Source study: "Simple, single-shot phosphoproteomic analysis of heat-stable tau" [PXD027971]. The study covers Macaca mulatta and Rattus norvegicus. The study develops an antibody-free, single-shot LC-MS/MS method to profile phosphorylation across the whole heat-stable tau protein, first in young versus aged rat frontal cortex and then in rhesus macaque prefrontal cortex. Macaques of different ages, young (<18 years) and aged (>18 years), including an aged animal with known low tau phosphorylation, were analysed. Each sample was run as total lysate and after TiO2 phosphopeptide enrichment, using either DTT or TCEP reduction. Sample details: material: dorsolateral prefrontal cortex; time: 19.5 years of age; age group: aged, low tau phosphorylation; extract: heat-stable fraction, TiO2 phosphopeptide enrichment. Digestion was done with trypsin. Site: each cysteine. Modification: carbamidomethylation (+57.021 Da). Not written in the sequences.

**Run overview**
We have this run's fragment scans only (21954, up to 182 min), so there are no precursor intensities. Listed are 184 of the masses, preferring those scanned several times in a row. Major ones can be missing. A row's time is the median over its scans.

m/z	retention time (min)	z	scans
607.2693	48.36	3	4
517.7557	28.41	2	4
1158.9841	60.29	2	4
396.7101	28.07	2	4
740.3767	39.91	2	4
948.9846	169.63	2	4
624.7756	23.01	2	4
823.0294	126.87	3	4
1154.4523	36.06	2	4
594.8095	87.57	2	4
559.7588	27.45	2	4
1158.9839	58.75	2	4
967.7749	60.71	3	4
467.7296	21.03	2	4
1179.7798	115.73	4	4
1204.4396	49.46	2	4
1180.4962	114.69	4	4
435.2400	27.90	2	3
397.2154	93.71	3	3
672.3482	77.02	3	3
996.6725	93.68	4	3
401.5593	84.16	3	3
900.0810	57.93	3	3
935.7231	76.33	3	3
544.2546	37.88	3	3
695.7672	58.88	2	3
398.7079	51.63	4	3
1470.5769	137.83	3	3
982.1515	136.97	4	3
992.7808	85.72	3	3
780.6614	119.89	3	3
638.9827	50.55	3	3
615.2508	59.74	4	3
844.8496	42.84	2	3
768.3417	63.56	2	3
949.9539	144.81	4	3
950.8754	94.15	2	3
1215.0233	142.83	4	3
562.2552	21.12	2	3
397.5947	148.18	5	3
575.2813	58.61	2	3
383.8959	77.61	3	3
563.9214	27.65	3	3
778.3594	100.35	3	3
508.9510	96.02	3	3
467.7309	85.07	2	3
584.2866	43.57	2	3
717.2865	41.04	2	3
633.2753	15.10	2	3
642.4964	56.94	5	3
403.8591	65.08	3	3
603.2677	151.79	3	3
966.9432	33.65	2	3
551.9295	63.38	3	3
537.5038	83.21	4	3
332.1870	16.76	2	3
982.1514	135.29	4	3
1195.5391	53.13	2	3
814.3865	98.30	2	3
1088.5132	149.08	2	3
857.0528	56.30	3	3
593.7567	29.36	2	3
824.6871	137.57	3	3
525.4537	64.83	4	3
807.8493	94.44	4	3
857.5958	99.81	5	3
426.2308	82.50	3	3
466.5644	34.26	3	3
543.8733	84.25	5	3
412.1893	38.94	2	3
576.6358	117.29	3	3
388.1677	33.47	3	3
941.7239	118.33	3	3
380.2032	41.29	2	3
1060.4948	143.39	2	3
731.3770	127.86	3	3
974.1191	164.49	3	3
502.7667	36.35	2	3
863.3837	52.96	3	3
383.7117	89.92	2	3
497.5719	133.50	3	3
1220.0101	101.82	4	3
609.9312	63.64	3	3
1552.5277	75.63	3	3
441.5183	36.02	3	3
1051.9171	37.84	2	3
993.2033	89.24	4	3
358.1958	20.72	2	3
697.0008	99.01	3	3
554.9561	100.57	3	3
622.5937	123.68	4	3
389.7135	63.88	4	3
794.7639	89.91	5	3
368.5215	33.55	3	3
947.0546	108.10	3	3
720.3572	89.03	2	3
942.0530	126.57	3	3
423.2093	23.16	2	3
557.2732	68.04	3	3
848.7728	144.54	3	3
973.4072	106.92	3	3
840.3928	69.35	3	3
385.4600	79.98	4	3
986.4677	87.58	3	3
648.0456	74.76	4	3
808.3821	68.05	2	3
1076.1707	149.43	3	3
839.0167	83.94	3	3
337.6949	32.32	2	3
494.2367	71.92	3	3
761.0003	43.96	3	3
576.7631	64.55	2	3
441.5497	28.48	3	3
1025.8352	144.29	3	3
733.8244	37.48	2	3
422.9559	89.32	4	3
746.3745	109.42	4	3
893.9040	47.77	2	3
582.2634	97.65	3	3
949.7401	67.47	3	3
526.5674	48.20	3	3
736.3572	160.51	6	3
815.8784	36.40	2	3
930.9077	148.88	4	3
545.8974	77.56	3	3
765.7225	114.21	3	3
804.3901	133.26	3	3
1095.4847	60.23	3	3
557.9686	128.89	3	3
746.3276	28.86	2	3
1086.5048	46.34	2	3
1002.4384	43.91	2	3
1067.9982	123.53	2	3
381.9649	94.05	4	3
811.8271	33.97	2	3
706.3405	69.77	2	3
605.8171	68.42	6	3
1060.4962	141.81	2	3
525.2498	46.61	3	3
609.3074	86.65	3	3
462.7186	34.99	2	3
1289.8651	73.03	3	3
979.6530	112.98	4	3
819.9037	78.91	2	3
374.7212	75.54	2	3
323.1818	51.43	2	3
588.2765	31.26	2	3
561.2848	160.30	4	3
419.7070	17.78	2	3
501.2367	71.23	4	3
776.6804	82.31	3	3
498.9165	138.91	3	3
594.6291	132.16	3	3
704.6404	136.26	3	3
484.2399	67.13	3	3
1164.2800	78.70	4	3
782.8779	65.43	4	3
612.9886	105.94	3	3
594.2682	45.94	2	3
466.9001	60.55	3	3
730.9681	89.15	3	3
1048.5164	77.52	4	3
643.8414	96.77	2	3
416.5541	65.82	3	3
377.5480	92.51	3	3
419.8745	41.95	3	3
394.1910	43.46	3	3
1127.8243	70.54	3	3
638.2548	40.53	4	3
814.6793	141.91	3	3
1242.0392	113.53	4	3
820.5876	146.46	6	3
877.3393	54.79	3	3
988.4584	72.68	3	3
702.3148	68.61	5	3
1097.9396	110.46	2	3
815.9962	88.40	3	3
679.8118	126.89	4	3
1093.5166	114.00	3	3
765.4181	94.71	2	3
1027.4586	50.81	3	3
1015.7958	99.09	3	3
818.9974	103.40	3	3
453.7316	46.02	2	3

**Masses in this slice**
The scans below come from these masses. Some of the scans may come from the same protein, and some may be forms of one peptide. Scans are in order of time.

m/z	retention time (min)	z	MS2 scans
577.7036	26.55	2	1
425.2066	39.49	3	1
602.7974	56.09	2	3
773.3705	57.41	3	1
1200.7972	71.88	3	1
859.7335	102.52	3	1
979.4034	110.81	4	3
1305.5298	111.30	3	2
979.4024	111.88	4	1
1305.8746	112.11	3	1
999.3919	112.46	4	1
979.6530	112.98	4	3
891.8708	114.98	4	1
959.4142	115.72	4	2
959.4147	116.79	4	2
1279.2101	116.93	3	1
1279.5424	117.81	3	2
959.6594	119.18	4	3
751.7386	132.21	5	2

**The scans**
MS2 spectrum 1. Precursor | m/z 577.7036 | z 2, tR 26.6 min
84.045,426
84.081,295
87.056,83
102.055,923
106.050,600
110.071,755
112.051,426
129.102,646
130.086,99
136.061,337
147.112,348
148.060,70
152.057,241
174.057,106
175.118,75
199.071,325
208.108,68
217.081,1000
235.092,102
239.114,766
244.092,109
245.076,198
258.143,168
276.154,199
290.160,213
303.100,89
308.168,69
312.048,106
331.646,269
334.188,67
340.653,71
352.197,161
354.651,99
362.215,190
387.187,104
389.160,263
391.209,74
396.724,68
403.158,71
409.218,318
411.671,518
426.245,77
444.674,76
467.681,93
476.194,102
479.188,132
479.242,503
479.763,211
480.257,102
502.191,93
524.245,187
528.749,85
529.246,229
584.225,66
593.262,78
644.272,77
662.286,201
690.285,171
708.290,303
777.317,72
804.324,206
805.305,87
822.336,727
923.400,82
Rank 1: HTLGDS[+79.9663]DNES
Conf.: 99%
Alternatives: none
Annotation: 84.045 = E-H2O immonium, 87.056 = N immonium, 102.055 = E immonium, 106.050 = y1, 110.071 = H immonium, 217.081 = y2-H2O, 235.092 = y2, 239.114 = b2, 334.188 = b3-H2O, 352.197 = b3, 354.651 = b7-H3PO4++, 387.187 = internal TLGD, 391.209 = b4-H2O, 409.218 = b4, 411.671 = b8-H3PO4++, 476.194 = b9-H3PO4++, 524.245 = b5, 593.262 = b6-H3PO4, 708.290 = b7-H3PO4, 822.336 = b8-H3PO4

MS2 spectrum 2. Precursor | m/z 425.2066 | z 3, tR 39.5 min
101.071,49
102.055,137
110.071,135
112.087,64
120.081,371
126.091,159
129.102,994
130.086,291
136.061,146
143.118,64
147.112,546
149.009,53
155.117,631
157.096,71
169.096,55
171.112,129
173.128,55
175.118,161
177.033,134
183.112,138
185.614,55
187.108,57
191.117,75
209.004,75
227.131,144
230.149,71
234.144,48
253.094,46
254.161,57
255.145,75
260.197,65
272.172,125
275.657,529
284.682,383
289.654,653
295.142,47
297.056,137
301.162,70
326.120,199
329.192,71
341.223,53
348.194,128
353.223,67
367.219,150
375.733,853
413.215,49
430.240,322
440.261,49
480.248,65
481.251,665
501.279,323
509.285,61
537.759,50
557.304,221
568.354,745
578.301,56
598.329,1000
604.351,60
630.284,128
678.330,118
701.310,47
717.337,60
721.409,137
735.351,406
Rank 1: SRGPT[+79.9663]PPATGPR
Conf.: 95%
Alternatives: none
Annotation: 112.087 = R-NH3 immonium, 175.118 = y1, 254.161 = y2-H2O, 255.145 = y2-NH3, 272.172 = y2, 289.654 = b6-H3PO4++, 301.162 = b3, 329.192 = y3, 348.194 = y7++, 413.215 = y4-NH3, 430.240 = y4, 481.251 = b5-H3PO4, 501.279 = y5, 578.301 = b6-H3PO4, 598.329 = y6

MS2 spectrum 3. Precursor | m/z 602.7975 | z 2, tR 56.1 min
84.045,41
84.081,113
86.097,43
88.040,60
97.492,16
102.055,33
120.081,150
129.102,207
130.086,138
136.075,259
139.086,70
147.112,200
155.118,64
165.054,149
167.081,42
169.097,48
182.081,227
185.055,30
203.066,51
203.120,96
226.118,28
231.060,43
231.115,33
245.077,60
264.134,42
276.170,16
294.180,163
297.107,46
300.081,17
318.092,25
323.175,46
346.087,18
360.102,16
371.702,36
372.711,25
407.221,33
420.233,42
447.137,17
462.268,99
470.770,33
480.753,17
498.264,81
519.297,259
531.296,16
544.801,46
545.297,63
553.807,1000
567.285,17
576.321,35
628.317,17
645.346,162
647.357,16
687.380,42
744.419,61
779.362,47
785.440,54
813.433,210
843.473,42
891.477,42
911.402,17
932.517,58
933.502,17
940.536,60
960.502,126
Rank 1: S[+79.9663]PPRPQPAFK
Conf.: 99%
Alternatives: none
Annotation: 84.045 = Q-NH3 immonium, 84.081 = K-NH3 immonium, 120.081 = F immonium, 129.102 = y1-H2O, 130.086 = y1-NH3, 147.112 = y1, 167.081 = b2-H3PO4, 169.097 = internal PA, 226.118 = internal PQ, 264.134 = b3-H3PO4, 276.170 = y2-H2O, 294.180 = y2, 323.175 = b6-H3PO4++, 371.702 = b7-H3PO4++, 407.221 = b8-H3PO4++, 420.233 = b4-H3PO4, 462.268 = y4, 470.770 = y8++, 480.753 = b9-H3PO4++, 519.297 = y9++, 553.807 = parent-H3PO4++, 576.321 = internal PPRPQ, 645.346 = b6-H3PO4, 647.357 = internal PRPQPA, 687.380 = y6, 813.433 = b8-H3PO4, 843.473 = y7, 911.402 = b8, 940.536 = y8, 960.502 = b9-H3PO4

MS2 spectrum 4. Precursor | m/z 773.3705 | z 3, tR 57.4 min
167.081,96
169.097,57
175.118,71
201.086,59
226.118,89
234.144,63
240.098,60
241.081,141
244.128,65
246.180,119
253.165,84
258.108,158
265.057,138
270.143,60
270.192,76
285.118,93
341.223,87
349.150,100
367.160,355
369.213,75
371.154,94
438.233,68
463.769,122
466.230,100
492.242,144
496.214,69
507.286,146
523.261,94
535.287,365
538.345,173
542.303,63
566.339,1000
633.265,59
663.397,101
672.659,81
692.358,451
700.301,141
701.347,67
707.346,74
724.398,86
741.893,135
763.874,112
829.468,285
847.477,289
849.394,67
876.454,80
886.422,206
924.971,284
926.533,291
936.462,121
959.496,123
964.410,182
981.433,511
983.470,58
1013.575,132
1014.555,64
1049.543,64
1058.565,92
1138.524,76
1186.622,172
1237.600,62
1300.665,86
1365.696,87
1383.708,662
Rank 1: SSQPS[+79.9663]PTAVPASDSPPTKQEVK
Conf.: 85%
Alternatives: none
Annotation: 246.180 = y2, 270.143 = internal PTA, 285.118 = b3-H2O, 369.213 = internal PTAV, 371.154 = internal PASD, 463.769 = y8++, 507.286 = y9++, 633.265 = internal PS[+79.9663]PTAV, 672.659 = y19+++, 692.358 = y13++, 741.893 = y14++, 829.468 = y7, 876.454 = y17++, 926.533 = y8, 959.496 = y19-H3PO4++, 1013.575 = y9, 1365.696 = y13-H2O, 1383.708 = y13

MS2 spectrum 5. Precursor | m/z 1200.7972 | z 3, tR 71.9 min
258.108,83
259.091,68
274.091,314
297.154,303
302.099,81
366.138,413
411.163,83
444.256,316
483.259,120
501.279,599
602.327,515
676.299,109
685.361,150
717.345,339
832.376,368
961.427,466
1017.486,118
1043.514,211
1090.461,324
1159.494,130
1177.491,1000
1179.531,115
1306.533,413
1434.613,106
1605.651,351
Rank 1: SSSSDSSDSDEDSSSLYEEGNQESEEDDTGPTAR at M+1
Conf.: 90%
Alternatives: none
Annotation: 258.108 = internal QE, 259.091 = internal EE, 444.256 = y4, 483.259 = y5-H2O, 501.279 = y5, 602.327 = y6, 717.345 = y7, 832.376 = y8, 961.427 = y9, 1090.461 = y10, 1159.494 = y11-H2O, 1177.491 = y11, 1306.533 = y12, 1434.613 = y13, 1605.651 = y15

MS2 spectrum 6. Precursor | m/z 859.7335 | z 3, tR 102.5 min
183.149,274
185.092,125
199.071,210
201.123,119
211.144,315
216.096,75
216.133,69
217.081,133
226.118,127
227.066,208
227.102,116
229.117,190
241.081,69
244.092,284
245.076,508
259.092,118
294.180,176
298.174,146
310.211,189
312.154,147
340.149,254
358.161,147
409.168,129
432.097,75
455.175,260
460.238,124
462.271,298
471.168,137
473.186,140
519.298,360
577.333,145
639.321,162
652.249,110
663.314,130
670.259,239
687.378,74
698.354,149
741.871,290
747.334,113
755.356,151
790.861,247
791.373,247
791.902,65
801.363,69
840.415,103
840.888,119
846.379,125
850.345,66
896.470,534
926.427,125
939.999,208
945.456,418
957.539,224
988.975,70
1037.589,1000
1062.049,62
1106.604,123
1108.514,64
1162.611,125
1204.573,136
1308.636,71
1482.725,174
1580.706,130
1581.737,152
Relative to scan 3, this peptide measures about 1372.60 Da heavier. The peaks in common include that scan's y2, y4, y6 and y9++.
Rank 1: EDLDQSPLVSSSDS[+79.9663]PPRPQPAFK
Conf.: 90%
Alternatives: EDLDQSPLVSSS[+79.9663]DSPPRPQPAFK (5%)
The fragments leave the site open.
Annotation, taking the likeliest candidate: 183.149 = internal PL-CO, 185.092 = internal SP, 201.123 = internal DL-CO, 211.144 = internal PL, 216.096 = internal QS, 217.081 = a2, 226.118 = internal PQ, 227.066 = b2-H2O, 229.117 = internal DL, 244.092 = internal DQ, 245.076 = b2, 294.180 = y2, 298.174 = internal SPL, 310.211 = internal PLV, 340.149 = b3-H2O, 358.161 = b3, 455.175 = b4-H2O, 462.271 = y4, 473.186 = b4, 519.298 = y9++, 670.259 = b6-H2O, 687.378 = y6, 698.354 = y13-H3PO4++, 741.871 = y14-H3PO4++, 747.334 = y13++, 790.861 = y14++, 896.470 = y17-H3PO4++, 939.999 = y18-H3PO4++, 945.456 = y17++, 988.975 = y18++, 1037.589 = y9, 1106.604 = y10-H3PO4, 1204.573 = y10, 1482.725 = y14-H3PO4, 1580.706 = y14

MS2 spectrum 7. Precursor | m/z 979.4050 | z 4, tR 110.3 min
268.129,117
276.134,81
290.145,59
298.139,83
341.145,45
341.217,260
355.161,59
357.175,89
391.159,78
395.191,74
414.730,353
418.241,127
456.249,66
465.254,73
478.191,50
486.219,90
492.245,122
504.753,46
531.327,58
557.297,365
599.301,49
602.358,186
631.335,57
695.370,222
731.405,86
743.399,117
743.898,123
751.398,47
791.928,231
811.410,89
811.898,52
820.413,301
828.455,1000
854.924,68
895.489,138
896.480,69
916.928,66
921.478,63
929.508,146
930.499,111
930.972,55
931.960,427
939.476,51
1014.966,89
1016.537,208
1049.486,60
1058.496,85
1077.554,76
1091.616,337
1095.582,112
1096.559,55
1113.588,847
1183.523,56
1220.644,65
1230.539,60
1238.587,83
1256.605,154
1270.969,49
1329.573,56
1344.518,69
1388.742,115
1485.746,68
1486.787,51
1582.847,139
Rank 1: GFADSLEQTNHEKDS[+79.9663]ESS[+79.9663]NDDTSFPSTPEAIKDR
Conf.: 10%
Alternatives: GFADSLEQTNHEKDSES[+79.9663]S[+79.9663]NDDTSFPSTPEAIKDR (10%); GFADSLEQTNHEKDS[+79.9663]ES[+79.9663]SNDDTSFPSTPEAIKDR (10%); GFADSLEQTNHEKDSES[+79.9663]SNDDTS[+79.9663]FPSTPEAIKDR (5%)
The fragments leave the site open.
Annotation, taking the likeliest candidate: 276.134 = b3, 290.145 = y2, 298.139 = internal PEA, 391.159 = b4, 414.730 = y7++, 418.241 = y3, 456.249 = y8-H2O++, 465.254 = y8++, 478.191 = b5, 531.327 = y4, 557.297 = y10++, 602.358 = y5, 731.405 = y6, 828.455 = y7, 929.508 = y8, 1016.537 = y9, 1095.582 = y10-H2O, 1096.559 = y10-NH3, 1113.588 = y10, 1329.573 = b12

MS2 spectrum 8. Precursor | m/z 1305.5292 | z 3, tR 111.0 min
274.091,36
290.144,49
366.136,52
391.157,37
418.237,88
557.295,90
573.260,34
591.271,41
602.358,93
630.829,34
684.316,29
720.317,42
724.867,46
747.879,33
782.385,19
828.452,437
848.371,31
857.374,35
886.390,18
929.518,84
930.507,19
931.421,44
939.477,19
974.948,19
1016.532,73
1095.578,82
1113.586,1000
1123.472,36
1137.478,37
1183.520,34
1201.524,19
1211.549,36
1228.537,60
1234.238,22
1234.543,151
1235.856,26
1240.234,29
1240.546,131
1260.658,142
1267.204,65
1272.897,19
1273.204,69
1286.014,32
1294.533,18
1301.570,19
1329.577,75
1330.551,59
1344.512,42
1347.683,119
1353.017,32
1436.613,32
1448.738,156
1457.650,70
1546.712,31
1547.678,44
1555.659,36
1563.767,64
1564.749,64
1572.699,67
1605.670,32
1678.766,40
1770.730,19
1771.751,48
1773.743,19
Rank 1: GFADSLEQTNHEKDS[+79.9663]ESS[+79.9663]NDDTSFPSTPEAIKDR
Conf.: 35%
Alternatives: GFADSLEQTNHEKDS[+79.9663]ES[+79.9663]SNDDTSFPSTPEAIKDR (25%); GFADSLEQTNHEKDSES[+79.9663]S[+79.9663]NDDTSFPSTPEAIKDR (20%)
The fragments leave the site open.
Annotation, taking the likeliest candidate: 290.144 = y2, 391.157 = b4, 418.237 = y3, 557.295 = y10++, 573.260 = b6-H2O, 591.271 = b6, 602.358 = y5, 630.829 = y11++, 720.317 = b7, 724.867 = y13++, 782.385 = y14++, 828.452 = y7, 848.371 = b8, 929.518 = y8, 931.421 = b9-H2O, 974.948 = y18-H3PO4++, 1016.532 = y9, 1095.578 = y10-H2O, 1113.586 = y10, 1183.520 = b11-NH3, 1260.658 = y11, 1272.897 = parent-H3PO4+++, 1301.570 = a12, 1329.577 = b12, 1347.683 = y12, 1448.738 = y13, 1457.650 = b13, 1546.712 = y14-NH3, 1555.659 = b14-NH3, 1563.767 = y14, 1572.699 = b14, 1678.766 = y15, 1770.730 = b16-H3PO4

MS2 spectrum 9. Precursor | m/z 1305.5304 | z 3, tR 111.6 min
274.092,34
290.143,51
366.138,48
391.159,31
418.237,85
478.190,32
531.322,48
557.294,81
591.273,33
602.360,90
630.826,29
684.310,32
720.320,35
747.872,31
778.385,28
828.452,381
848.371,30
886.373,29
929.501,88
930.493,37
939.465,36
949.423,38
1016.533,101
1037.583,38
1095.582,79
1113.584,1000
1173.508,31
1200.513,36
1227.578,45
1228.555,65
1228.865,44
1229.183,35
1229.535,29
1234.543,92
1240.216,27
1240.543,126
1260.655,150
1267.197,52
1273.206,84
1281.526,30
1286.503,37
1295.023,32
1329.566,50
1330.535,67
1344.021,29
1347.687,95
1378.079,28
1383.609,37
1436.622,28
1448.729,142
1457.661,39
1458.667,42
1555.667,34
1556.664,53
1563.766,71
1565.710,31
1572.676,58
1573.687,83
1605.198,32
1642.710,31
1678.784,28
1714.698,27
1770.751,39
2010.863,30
Rank 1: GFADSLEQTNHEKDS[+79.9663]ES[+79.9663]SNDDTSFPSTPEAIKDR
Conf.: 35%
Alternatives: GFADSLEQTNHEKDSES[+79.9663]S[+79.9663]NDDTSFPSTPEAIKDR (35%); GFADSLEQTNHEKDS[+79.9663]ESS[+79.9663]NDDTSFPSTPEAIKDR (30%)
The fragments leave the site open.
Annotation, taking the likeliest candidate: 290.143 = y2, 391.159 = b4, 418.237 = y3, 478.190 = b5, 531.322 = y4, 557.294 = y10++, 591.273 = b6, 602.360 = y5, 630.826 = y11++, 720.320 = b7, 828.452 = y7, 848.371 = b8, 929.501 = y8, 949.423 = b9, 1016.533 = y9, 1095.582 = y10-H2O, 1113.584 = y10, 1200.513 = b11, 1260.655 = y11, 1329.566 = b12, 1347.687 = y12, 1448.729 = y13, 1457.661 = b13, 1458.667 = b13 13C, 1555.667 = b14-NH3, 1556.664 = b14-NH3 13C, 1563.766 = y14, 1572.676 = b14, 1573.687 = b14 13C, 1678.784 = y15, 1770.751 = b16-H3PO4

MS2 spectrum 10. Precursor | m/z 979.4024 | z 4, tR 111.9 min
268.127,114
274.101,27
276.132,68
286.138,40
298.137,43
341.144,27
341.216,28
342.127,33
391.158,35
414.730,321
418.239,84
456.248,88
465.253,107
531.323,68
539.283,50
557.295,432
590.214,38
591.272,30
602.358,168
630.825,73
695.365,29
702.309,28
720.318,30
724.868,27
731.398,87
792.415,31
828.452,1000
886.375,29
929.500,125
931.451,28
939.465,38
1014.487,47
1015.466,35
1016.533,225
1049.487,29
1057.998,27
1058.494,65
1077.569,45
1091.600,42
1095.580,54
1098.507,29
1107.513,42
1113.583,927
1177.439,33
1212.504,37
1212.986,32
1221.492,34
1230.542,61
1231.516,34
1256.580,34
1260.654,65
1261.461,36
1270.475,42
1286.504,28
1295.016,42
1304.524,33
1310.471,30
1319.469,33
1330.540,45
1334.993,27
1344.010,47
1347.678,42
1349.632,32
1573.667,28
Rank 1: GFADSLEQTNHEKDS[+79.9663]ESS[+79.9663]NDDTSFPSTPEAIKDR
Conf.: 20%
Alternatives: GFADSLEQTNHEKDSES[+79.9663]S[+79.9663]NDDTSFPSTPEAIKDR (15%); GFADSLEQTNHEKDS[+79.9663]ES[+79.9663]SNDDTSFPSTPEAIKDR (15%); GFADSLEQT[+79.9663]NHEKDSESS[+79.9663]NDDTSFPSTPEAIKDR (10%)
The fragments leave the site open.
Annotation, taking the likeliest candidate: 268.127 = internal PST-H2O, 274.101 = internal ADS, 276.132 = b3, 286.138 = internal PST, 298.137 = internal PEA, 391.158 = b4, 414.730 = y7++, 418.239 = y3, 456.248 = y8-H2O++, 465.253 = y8++, 531.323 = y4, 557.295 = y10++, 591.272 = b6, 602.358 = y5, 630.825 = y11++, 702.309 = b7-H2O, 720.318 = b7, 724.868 = y13++, 731.398 = y6, 828.452 = y7, 929.500 = y8, 1016.533 = y9, 1095.580 = y10-H2O, 1113.583 = y10, 1260.654 = y11, 1286.504 = y33+++, 1319.469 = b23-NH3++, 1347.678 = y12

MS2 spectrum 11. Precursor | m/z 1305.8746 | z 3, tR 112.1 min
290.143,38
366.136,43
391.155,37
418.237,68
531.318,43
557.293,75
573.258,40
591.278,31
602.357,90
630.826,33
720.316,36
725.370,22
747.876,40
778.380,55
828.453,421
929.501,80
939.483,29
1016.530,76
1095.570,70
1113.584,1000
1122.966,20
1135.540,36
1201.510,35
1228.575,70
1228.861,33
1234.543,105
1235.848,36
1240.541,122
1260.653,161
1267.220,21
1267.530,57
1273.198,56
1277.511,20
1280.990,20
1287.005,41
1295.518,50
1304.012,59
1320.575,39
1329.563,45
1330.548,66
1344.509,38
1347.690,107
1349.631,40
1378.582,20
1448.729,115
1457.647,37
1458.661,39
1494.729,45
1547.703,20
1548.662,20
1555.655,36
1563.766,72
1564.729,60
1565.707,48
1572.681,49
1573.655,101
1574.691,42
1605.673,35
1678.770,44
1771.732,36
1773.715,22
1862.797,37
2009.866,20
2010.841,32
Rank 1: GFADSLEQTNHEKDSES[+79.9663]S[+79.9663]NDDTSFPSTPEAIKDR at M+1
Conf.: 35%
Alternatives: GFADSLEQTNHEKDS[+79.9663]ES[+79.9663]SNDDTSFPSTPEAIKDR at M+1 (20%); GFADSLEQTN[+0.9840]HEKDSES[+79.9663]S[+79.9663]NDDTSFPSTPEAIKDR (20%); GFADSLEQTNHEKDS[+79.9663]ESS[+79.9663]NDDTSFPSTPEAIKDR at M+1 (20%)
Annotation, taking the likeliest candidate: 290.143 = y2, 391.155 = b4, 418.237 = y3, 531.318 = y4, 557.293 = y10++, 573.258 = b6-H2O, 591.278 = b6, 602.357 = y5, 630.826 = y11++, 720.316 = b7, 828.453 = y7, 929.501 = y8, 1016.530 = y9, 1095.570 = y10-H2O, 1113.584 = y10, 1122.966 = y20-H3PO4++, 1260.653 = y11, 1329.563 = b12, 1347.690 = y12, 1448.729 = y13, 1457.647 = b13, 1458.661 = b13 13C, 1555.655 = b14-NH3, 1563.766 = y14, 1572.681 = b14, 1678.770 = y15, 1771.732 = b16-NH3

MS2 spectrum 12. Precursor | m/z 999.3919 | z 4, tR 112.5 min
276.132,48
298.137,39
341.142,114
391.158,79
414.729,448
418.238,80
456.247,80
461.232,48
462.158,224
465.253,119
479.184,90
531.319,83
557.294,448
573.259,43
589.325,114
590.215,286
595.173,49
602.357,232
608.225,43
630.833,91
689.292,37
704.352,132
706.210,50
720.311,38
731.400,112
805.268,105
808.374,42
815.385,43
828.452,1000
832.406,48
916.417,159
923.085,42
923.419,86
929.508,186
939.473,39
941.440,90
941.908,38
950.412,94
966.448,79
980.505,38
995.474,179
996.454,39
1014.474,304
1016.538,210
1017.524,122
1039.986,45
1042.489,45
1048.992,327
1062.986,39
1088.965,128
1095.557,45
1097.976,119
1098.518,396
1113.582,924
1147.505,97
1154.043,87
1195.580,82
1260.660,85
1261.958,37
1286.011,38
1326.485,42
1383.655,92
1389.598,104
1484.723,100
Rank 1: GFADSLEQTNHEKDS[+79.9663]ESS[+79.9663]NDDTS[+79.9663]FPSTPEAIKDR
Conf.: 5%
Alternatives: GFADSLEQTNHEKDS[+79.9663]ES[+79.9663]SNDDTS[+79.9663]FPSTPEAIKDR (5%); GFADSLEQTNHEKDSES[+79.9663]S[+79.9663]NDDTS[+79.9663]FPSTPEAIKDR (5%); GFADSLEQTNHEKDS[+79.9663]ES[+79.9663]S[+79.9663]NDDTSFPSTPEAIKDR (5%)
The fragments leave the site open.
Annotation, taking the likeliest candidate: 276.132 = b3, 298.137 = internal PEA, 391.158 = b4, 414.729 = y7++, 418.238 = y3, 456.247 = y8-H2O++, 465.253 = y8++, 531.319 = y4, 557.294 = y10++, 573.259 = b6-H2O, 602.357 = y5, 630.833 = y11++, 720.311 = b7, 731.400 = y6, 828.452 = y7, 1016.538 = y9, 1113.582 = y10, 1260.660 = y11

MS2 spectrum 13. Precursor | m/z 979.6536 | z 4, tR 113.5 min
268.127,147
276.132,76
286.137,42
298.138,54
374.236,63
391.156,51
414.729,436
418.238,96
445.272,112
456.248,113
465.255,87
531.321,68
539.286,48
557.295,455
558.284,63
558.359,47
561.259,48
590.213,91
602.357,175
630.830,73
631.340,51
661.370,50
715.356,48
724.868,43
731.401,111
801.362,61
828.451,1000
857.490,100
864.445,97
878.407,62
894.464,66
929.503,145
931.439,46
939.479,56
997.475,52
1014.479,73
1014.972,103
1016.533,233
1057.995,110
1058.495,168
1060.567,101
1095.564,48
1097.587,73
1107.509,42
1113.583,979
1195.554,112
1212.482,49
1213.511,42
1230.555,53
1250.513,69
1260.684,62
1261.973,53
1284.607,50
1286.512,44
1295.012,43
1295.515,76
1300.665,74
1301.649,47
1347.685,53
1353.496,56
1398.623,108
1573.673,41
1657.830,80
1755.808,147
Rank 1: GFADS[+79.9663]LEQTNHEKDSESS[+79.9663]NDDTSFPSTPEAIKDR at M+1
Conf.: 15%
Alternatives: GFADS[+79.9663]LEQTNHEKDS[+79.9663]ESSNDDTSFPSTPEAIKDR at M+1 (10%); GFADS[+79.9663]LEQTNHEKDSES[+79.9663]SNDDTSFPSTPEAIKDR at M+1 (10%); GFADSLEQTNHEKDSES[+79.9663]S[+79.9663]NDDTSFPSTPEAIKDR at M+1 (10%)
The fragments leave the site open.
Annotation, taking the likeliest candidate: 268.127 = internal PST-H2O, 276.132 = b3, 286.137 = internal PST, 298.138 = internal PEA, 391.156 = b4, 414.729 = y7++, 418.238 = y3, 456.248 = y8-H2O++, 465.255 = y8++, 531.321 = y4, 557.295 = y10++, 602.357 = y5, 630.830 = y11++, 724.868 = y13++, 731.401 = y6, 828.451 = y7, 929.503 = y8, 1016.533 = y9, 1095.564 = y10-H2O, 1113.583 = y10, 1286.512 = y33+++, 1347.685 = y12, 1573.673 = y28-H3PO4++

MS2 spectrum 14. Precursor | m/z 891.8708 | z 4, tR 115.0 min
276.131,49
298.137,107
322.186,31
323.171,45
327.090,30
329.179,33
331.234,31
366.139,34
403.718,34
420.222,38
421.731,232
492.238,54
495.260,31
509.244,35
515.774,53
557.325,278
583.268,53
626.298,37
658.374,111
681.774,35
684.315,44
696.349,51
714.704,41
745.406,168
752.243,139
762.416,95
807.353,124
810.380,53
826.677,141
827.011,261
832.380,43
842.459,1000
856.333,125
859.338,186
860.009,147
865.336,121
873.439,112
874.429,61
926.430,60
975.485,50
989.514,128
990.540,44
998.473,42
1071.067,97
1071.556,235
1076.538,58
Rank 1: GFADS[+79.9663]LEQTNHEKDSESSN[+0.9840]DDTSFPSTPEAIK
Conf.: 15%
Alternatives: GFADS[+79.9663]LEQTN[+0.9840]HEKDSESSNDDTSFPSTPEAIK (15%); GFADSLEQTNHEKDSES[+79.9663]SNDDTSFPSTPEAIK at M+1 (5%); GFADSLEQTNHEKDS[+79.9663]ESSNDDTSFPSTPEAIK at M+1 (5%)
Annotation, taking the likeliest candidate: 276.131 = b3, 298.137 = internal PEA, 331.234 = y3, 421.731 = y8++, 495.260 = y9++, 509.244 = internal NHEK, 557.325 = y5, 583.268 = internal PSTPEA, 658.374 = y6, 745.406 = y7, 842.459 = y8, 859.338 = b23+++, 989.514 = y9, 1076.538 = y10

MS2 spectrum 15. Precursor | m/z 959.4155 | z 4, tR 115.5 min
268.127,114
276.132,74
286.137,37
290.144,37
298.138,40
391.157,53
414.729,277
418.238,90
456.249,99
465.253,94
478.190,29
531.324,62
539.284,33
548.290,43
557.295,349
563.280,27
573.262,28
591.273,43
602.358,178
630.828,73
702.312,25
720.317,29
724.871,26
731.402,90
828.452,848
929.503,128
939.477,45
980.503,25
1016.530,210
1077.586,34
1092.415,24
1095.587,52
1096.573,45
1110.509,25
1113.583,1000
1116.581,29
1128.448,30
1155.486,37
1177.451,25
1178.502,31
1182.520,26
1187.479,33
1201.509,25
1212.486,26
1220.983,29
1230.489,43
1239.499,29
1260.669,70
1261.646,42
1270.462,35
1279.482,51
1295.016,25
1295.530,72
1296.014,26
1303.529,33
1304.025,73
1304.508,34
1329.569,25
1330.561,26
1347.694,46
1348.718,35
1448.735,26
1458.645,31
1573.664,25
Rank 1: GFADSLEQTNHEKDSES[+79.9663]SNDDTSFPSTPEAIKDR
Conf.: 30%
Alternatives: GFADSLEQTNHEKDSESS[+79.9663]NDDTSFPSTPEAIKDR (30%); GFADSLEQTNHEKDS[+79.9663]ESSNDDTSFPSTPEAIKDR (30%); GFADSLEQT[+79.9663]NHEKDSESSNDDTSFPSTPEAIKDR (5%)
The fragments leave the site open.
Annotation, taking the likeliest candidate: 268.127 = internal PST-H2O, 276.132 = b3, 286.137 = internal PST, 290.144 = y2, 298.138 = internal PEA, 391.157 = b4, 414.729 = y7++, 418.238 = y3, 456.249 = y8-H2O++, 465.253 = y8++, 478.190 = b5, 531.324 = y4, 548.290 = y10-H2O++, 557.295 = y10++, 563.280 = a6, 573.262 = b6-H2O, 591.273 = b6, 602.358 = y5, 630.828 = y11++, 702.312 = b7-H2O, 720.317 = b7, 724.871 = y13++, 731.402 = y6, 828.452 = y7, 929.503 = y8, 1016.530 = y9, 1113.583 = y10, 1182.520 = b11-H2O, 1279.482 = b23-NH3++, 1329.569 = b12, 1330.561 = b12 13C, 1347.694 = y12, 1448.735 = y13, 1573.664 = y28-H3PO4++

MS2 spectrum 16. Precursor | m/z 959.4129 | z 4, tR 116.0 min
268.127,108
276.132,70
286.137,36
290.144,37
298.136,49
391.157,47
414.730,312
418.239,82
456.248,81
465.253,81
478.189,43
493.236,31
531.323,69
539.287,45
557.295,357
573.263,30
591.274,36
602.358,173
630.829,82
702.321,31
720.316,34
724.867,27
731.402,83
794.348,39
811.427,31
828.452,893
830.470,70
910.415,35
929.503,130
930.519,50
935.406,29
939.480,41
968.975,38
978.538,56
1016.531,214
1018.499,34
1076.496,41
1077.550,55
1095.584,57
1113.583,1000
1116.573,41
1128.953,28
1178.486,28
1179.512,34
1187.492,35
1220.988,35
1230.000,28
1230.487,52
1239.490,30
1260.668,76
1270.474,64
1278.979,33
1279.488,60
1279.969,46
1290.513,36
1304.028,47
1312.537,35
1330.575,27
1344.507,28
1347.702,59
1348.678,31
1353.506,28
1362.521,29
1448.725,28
Rank 1: GFADSLEQTNHEKDSES[+79.9663]SNDDTSFPSTPEAIKDR
Conf.: 30%
Alternatives: GFADSLEQTNHEKDSESS[+79.9663]NDDTSFPSTPEAIKDR (30%); GFADSLEQTNHEKDS[+79.9663]ESSNDDTSFPSTPEAIKDR (25%); GFADSLEQT[+79.9663]NHEKDSESSNDDTSFPSTPEAIKDR (10%)
The fragments leave the site open.
Annotation, taking the likeliest candidate: 268.127 = internal PST-H2O, 276.132 = b3, 286.137 = internal PST, 290.144 = y2, 298.136 = internal PEA, 391.157 = b4, 414.730 = y7++, 418.239 = y3, 456.248 = y8-H2O++, 465.253 = y8++, 478.189 = b5, 531.323 = y4, 557.295 = y10++, 573.263 = b6-H2O, 591.274 = b6, 602.358 = y5, 630.829 = y11++, 720.316 = b7, 724.867 = y13++, 731.402 = y6, 811.427 = y7-NH3, 828.452 = y7, 929.503 = y8, 1016.531 = y9, 1113.583 = y10, 1278.979 = b23-H2O++, 1279.488 = b23-H2O++ 13C, 1312.537 = b12-NH3, 1448.725 = y13

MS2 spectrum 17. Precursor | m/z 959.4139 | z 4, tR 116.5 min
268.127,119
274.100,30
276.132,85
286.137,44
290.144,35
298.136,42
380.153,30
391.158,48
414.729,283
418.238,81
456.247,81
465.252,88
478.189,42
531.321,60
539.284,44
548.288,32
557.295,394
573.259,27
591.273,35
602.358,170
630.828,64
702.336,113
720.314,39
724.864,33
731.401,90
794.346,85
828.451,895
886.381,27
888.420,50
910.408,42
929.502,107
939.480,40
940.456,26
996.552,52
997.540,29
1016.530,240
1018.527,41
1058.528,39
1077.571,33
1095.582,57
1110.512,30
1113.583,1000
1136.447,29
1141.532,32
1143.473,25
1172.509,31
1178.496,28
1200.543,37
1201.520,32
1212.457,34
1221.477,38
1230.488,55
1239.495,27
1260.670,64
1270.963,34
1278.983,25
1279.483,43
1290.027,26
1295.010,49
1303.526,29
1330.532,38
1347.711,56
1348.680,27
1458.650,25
Rank 1: GFADSLEQTNHEKDSES[+79.9663]SNDDTSFPSTPEAIKDR
Conf.: 30%
Alternatives: GFADSLEQTNHEKDSESS[+79.9663]NDDTSFPSTPEAIKDR (25%); GFADSLEQTNHEKDS[+79.9663]ESSNDDTSFPSTPEAIKDR (25%); GFADSLEQT[+79.9663]NHEKDSESSNDDTSFPSTPEAIKDR (10%)
The fragments leave the site open.
Annotation, taking the likeliest candidate: 268.127 = internal PST-H2O, 274.100 = internal ADS, 276.132 = b3, 286.137 = internal PST, 290.144 = y2, 298.136 = internal PEA, 391.158 = b4, 414.729 = y7++, 418.238 = y3, 456.247 = y8-H2O++, 465.252 = y8++, 478.189 = b5, 531.321 = y4, 548.288 = y10-H2O++, 557.295 = y10++, 573.259 = b6-H2O, 591.273 = b6, 602.358 = y5, 630.828 = y11++, 720.314 = b7, 724.864 = y13++, 731.401 = y6, 828.451 = y7, 929.502 = y8, 1016.530 = y9, 1095.582 = y10-H2O, 1113.583 = y10, 1278.983 = b23-H2O++, 1279.483 = b23-H2O++ 13C

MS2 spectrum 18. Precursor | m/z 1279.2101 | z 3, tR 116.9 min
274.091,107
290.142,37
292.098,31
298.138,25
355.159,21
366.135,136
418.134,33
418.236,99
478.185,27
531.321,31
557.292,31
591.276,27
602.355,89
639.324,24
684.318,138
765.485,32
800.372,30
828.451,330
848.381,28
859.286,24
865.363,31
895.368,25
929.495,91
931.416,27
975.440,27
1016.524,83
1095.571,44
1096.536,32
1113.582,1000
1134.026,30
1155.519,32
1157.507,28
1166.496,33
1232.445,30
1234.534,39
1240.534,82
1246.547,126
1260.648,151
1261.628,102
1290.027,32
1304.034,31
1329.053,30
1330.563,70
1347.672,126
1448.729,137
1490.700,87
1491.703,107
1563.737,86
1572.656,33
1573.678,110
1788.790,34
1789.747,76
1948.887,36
Rank 1: GFADSLEQTNHEKDSESS[+79.9663]NDDTSFPSTPEAIKDR at M+1
Conf.: 40%
Alternatives: GFADSLEQTNHEKDSES[+79.9663]SNDDTSFPSTPEAIKDR at M+1 (20%); GFADSLEQTNHEKDS[+79.9663]ESSNDDTSFPSTPEAIKDR at M+1 (15%); GFADSLEQTN[+0.9840]HEKDSES[+79.9663]SNDDTSFPSTPEAIKDR (5%)
Annotation, taking the likeliest candidate: 290.142 = y2, 298.138 = internal PEA, 418.236 = y3, 478.185 = b5, 531.321 = y4, 557.292 = y10++, 591.276 = b6, 602.355 = y5, 828.451 = y7, 848.381 = b8, 929.495 = y8, 931.416 = b9-H2O, 1016.524 = y9, 1095.571 = y10-H2O, 1096.536 = y10-NH3, 1113.582 = y10, 1260.648 = y11, 1347.672 = y12, 1448.729 = y13, 1563.737 = y14, 1572.656 = b14, 1573.678 = y28-H3PO4++, 1948.887 = y18-H3PO4

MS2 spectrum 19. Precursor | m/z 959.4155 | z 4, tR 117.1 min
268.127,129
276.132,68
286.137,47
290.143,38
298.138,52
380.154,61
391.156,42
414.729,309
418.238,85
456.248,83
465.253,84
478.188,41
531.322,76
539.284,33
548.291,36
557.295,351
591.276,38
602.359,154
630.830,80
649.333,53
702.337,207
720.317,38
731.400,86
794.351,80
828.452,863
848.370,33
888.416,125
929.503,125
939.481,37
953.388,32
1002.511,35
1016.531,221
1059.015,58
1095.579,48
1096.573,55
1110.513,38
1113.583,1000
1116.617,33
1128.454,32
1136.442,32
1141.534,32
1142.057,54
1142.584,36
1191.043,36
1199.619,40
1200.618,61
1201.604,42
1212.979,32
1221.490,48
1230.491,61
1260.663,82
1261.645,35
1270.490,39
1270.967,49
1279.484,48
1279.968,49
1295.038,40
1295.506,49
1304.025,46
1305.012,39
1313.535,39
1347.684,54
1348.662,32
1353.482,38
Rank 1: GFADSLEQTNHEKDSES[+79.9663]SNDDTSFPSTPEAIKDR
Conf.: 25%
Alternatives: GFADSLEQTNHEKDSESS[+79.9663]NDDTSFPSTPEAIKDR (25%); GFADSLEQTNHEKDS[+79.9663]ESSNDDTSFPSTPEAIKDR (25%); GFADSLEQT[+79.9663]NHEKDSESSNDDTSFPSTPEAIKDR (10%)
The fragments leave the site open.
Annotation, taking the likeliest candidate: 268.127 = internal PST-H2O, 276.132 = b3, 286.137 = internal PST, 290.143 = y2, 298.138 = internal PEA, 391.156 = b4, 414.729 = y7++, 418.238 = y3, 456.248 = y8-H2O++, 465.253 = y8++, 478.188 = b5, 531.322 = y4, 548.291 = y10-H2O++, 557.295 = y10++, 591.276 = b6, 602.359 = y5, 630.830 = y11++, 720.317 = b7, 731.400 = y6, 828.452 = y7, 848.370 = b8, 929.503 = y8, 1016.531 = y9, 1095.579 = y10-H2O, 1113.583 = y10, 1136.442 = b20++, 1260.663 = y11, 1347.684 = y12

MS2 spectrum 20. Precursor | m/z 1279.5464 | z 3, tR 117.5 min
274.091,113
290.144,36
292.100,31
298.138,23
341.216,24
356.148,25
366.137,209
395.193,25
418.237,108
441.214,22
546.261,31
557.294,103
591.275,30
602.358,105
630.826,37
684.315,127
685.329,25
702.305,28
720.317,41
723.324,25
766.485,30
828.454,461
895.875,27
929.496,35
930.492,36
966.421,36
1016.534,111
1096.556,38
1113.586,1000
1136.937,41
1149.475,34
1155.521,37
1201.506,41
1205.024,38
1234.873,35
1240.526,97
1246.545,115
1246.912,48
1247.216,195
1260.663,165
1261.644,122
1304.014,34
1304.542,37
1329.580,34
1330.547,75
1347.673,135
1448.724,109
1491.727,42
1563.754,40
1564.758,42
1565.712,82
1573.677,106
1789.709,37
Rank 1: GFADSLEQTN[+0.9840]HEKDS[+79.9663]ESSNDDTSFPSTPEAIKDR at M+1
Conf.: 25%
Alternatives: GFADSLEQTNHEKDSESS[+79.9663]NDDTSFPSTPEAIKDR at M+2 (15%); GFADSLEQTNHEKDS[+79.9663]ESSNDDTSFPSTPEAIKDR at M+2 (15%); GFADSLEQTNHEKDSES[+79.9663]SNDDTSFPSTPEAIKDR at M+2 (15%)
Annotation, taking the likeliest candidate: 290.144 = y2, 298.138 = internal PEA, 418.237 = y3, 557.294 = y10++, 591.275 = b6, 602.358 = y5, 630.826 = y11++, 702.305 = b7-H2O, 720.317 = b7, 828.454 = y7, 929.496 = y8, 930.492 = y8 13C, 1016.534 = y9, 1096.556 = y10-NH3, 1113.586 = y10, 1136.937 = b20++, 1201.506 = b11, 1246.545 = parent-H3PO4+++, 1260.663 = y11, 1330.547 = b12, 1347.673 = y12, 1448.724 = y13, 1563.754 = y14, 1564.758 = y14 13C, 1573.677 = b14

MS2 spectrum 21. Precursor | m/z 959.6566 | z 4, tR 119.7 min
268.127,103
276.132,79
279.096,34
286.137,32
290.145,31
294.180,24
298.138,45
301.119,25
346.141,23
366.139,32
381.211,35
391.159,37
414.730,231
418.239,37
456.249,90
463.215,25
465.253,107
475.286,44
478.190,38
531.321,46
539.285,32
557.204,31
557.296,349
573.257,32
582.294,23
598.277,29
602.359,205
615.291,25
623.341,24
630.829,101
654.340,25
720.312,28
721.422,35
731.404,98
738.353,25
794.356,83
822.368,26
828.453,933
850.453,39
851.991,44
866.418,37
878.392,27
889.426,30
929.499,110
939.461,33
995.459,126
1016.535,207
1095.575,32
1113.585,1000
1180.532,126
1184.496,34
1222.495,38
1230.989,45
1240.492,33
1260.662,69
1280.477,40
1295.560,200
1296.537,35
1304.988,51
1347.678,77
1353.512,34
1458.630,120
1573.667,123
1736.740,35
Rank 1: GFADSLEQTN[+0.9840]HEKDSESSNDDT[+79.9663]SFPSTPEAIKDR
Conf.: 40%
Alternatives: GFADSLEQTNHEKDSESSNDDT[+79.9663]SFPSTPEAIKDR at M+1 (10%); GFADSLEQ[+0.9840]TNHEKDSESSNDDT[+79.9663]SFPSTPEAIKDR (10%); GFADSLEQTNHEKDSES[+79.9663]SNDDTSFPSTPEAIKDR at M+1 (5%)
Annotation, taking the likeliest candidate: 268.127 = internal PST-H2O, 276.132 = b3, 286.137 = internal PST, 290.145 = y2, 298.138 = internal PEA, 391.159 = b4, 414.730 = y7++, 418.239 = y3, 456.249 = y8-H2O++, 465.253 = y8++, 478.190 = b5, 531.321 = y4, 557.296 = y10++, 573.257 = b6-H2O, 602.359 = y5, 630.829 = y11++, 654.340 = internal PEAIKD, 720.312 = b7, 731.404 = y6, 822.368 = y14++, 828.453 = y7, 929.499 = y8, 1016.535 = y9, 1095.575 = y10-H2O, 1113.585 = y10, 1260.662 = y11, 1347.678 = y12, 1458.630 = b13, 1573.667 = b14

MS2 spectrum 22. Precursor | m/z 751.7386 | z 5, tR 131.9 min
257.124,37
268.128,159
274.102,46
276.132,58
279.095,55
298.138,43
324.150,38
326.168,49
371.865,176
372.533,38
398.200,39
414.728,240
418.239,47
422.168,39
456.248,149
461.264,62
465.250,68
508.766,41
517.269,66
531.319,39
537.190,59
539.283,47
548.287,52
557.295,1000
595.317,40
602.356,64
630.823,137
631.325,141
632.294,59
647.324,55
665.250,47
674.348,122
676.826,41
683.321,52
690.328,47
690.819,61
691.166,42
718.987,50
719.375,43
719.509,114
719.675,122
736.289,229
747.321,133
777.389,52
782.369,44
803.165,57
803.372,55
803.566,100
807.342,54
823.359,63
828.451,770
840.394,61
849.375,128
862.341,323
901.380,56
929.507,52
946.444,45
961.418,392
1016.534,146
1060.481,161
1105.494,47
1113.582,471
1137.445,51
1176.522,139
Rank 1: GFADSLEQTNHEKDSESSNDDTSFPSTPEAIKDR
Conf.: 90%
Alternatives: none
Annotation: 274.102 = internal ADS, 276.132 = b3, 298.138 = internal PEA, 371.865 = y10+++, 414.728 = y7++, 418.239 = y3, 456.248 = y8-H2O++, 465.250 = y8++, 508.766 = y9++, 531.319 = y4, 548.287 = y10-H2O++, 557.295 = y10++, 602.356 = y5, 630.823 = y11++, 631.325 = y11++ 13C, 674.348 = y12++, 782.369 = y14++, 828.451 = y7, 929.507 = y8, 1016.534 = y9, 1113.582 = y10

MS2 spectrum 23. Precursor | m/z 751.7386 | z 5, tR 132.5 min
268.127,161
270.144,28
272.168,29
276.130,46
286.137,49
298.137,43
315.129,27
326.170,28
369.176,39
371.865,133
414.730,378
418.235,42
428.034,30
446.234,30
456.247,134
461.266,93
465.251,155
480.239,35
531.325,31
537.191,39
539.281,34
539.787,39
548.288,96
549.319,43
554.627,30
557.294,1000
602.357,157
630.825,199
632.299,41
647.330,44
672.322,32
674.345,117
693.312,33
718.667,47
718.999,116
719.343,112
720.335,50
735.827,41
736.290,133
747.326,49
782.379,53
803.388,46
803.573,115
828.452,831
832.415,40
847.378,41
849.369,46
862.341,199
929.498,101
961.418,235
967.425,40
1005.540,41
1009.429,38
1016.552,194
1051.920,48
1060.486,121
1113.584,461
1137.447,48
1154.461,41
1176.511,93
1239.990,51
The same precursor as scan 22. Shared peaks include that scan's y8, y8++, y10, y10++, y10+++, y11++, y12++ and y14++.
Rank 1: GFADSLEQTNHEKDSESSNDDTSFPSTPEAIKDR
Conf.: 90%
Alternatives: none
Annotation: 268.127 = internal PST-H2O, 276.130 = b3, 286.137 = internal PST, 298.137 = internal PEA, 371.865 = y10+++, 414.730 = y7++, 418.235 = y3, 456.247 = y8-H2O++, 465.251 = y8++, 531.325 = y4, 548.288 = y10-H2O++, 557.294 = y10++, 602.357 = y5, 630.825 = y11++, 674.345 = y12++, 782.379 = y14++, 828.452 = y7, 929.498 = y8, 1113.584 = y10

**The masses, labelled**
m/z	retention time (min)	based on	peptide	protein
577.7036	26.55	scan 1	HTLGDS[+79.9663]DNES	Ferritin (F7F2L7)
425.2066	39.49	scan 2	SRGPT[+79.9663]PPATGPR	MAP7D1
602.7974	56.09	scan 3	S[+79.9663]PPRPQPAFK	RTN4
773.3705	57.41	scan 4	SSQPS[+79.9663]PTAVPASDSPPTKQEVK	MAP7D1
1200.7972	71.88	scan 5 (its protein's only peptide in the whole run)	SSSSDSSDSDEDSSSLYEEGNQESEEDDTGPTAR at M+1	GPALPP1 (rests on one peptide)
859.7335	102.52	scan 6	EDLDQSPLVSSSDS[+79.9663]PPRPQPAFK (site uncertain)	RTN4
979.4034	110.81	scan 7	GFADSLEQTNHEKDS[+79.9663]ESS[+79.9663]NDDTSFPSTPEAIKDR (only a guess)	RTN4, if the peptide is right
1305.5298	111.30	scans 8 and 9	GFADSLEQTNHEKDS[+79.9663]ESS[+79.9663]NDDTSFPSTPEAIKDR (site uncertain)	RTN4
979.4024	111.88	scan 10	GFADSLEQTNHEKDS[+79.9663]ESS[+79.9663]NDDTSFPSTPEAIKDR (only a guess)	RTN4, if the peptide is right
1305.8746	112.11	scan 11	GFADSLEQTNHEKDSES[+79.9663]S[+79.9663]NDDTSFPSTPEAIKDR at M+1 (modification uncertain)	RTN4
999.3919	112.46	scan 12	GFADSLEQTNHEKDS[+79.9663]ESS[+79.9663]NDDTS[+79.9663]FPSTPEAIKDR (only a guess)	RTN4, if the peptide is right
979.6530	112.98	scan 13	GFADS[+79.9663]LEQTNHEKDSESS[+79.9663]NDDTSFPSTPEAIKDR at M+1 (only a guess)	RTN4, if the peptide is right
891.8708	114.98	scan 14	GFADS[+79.9663]LEQTNHEKDSESSN[+0.9840]DDTSFPSTPEAIK (only a guess)	RTN4, if the peptide is right
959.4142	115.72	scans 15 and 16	GFADSLEQTNHEKDSES[+79.9663]SNDDTSFPSTPEAIKDR (site uncertain)	RTN4
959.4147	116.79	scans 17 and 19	GFADSLEQTNHEKDSES[+79.9663]SNDDTSFPSTPEAIKDR (site uncertain)	RTN4
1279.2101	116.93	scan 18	GFADSLEQTNHEKDSESS[+79.9663]NDDTSFPSTPEAIKDR at M+1 (only a guess)	RTN4, if the peptide is right
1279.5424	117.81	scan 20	GFADSLEQTN[+0.9840]HEKDS[+79.9663]ESSNDDTSFPSTPEAIKDR at M+1 (only a guess)	RTN4, if the peptide is right
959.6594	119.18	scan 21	GFADSLEQTN[+0.9840]HEKDSESSNDDT[+79.9663]SFPSTPEAIKDR (only a guess)	RTN4, if the peptide is right
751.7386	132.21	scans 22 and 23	GFADSLEQTNHEKDSESSNDDTSFPSTPEAIKDR	RTN4

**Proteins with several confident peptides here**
- Scans 2 and 4: 2 peptides of MAP7 domain containing 1 (MAP7D1, A0A5F7Z8M9). These scans cover residues 93-104 and 112-133 of its 841 residues.
- Scans 3, 6, 8, 9, 11, 15, 16, 17, 19, 22 and 23: 3 peptides of Reticulon (RTN4, F6UZQ6). These scans cover residues 2-24 and 425-458 of its 1193 residues. Scans 7, 10, 12, 13, 14, 18, 20 and 21 may belong here too.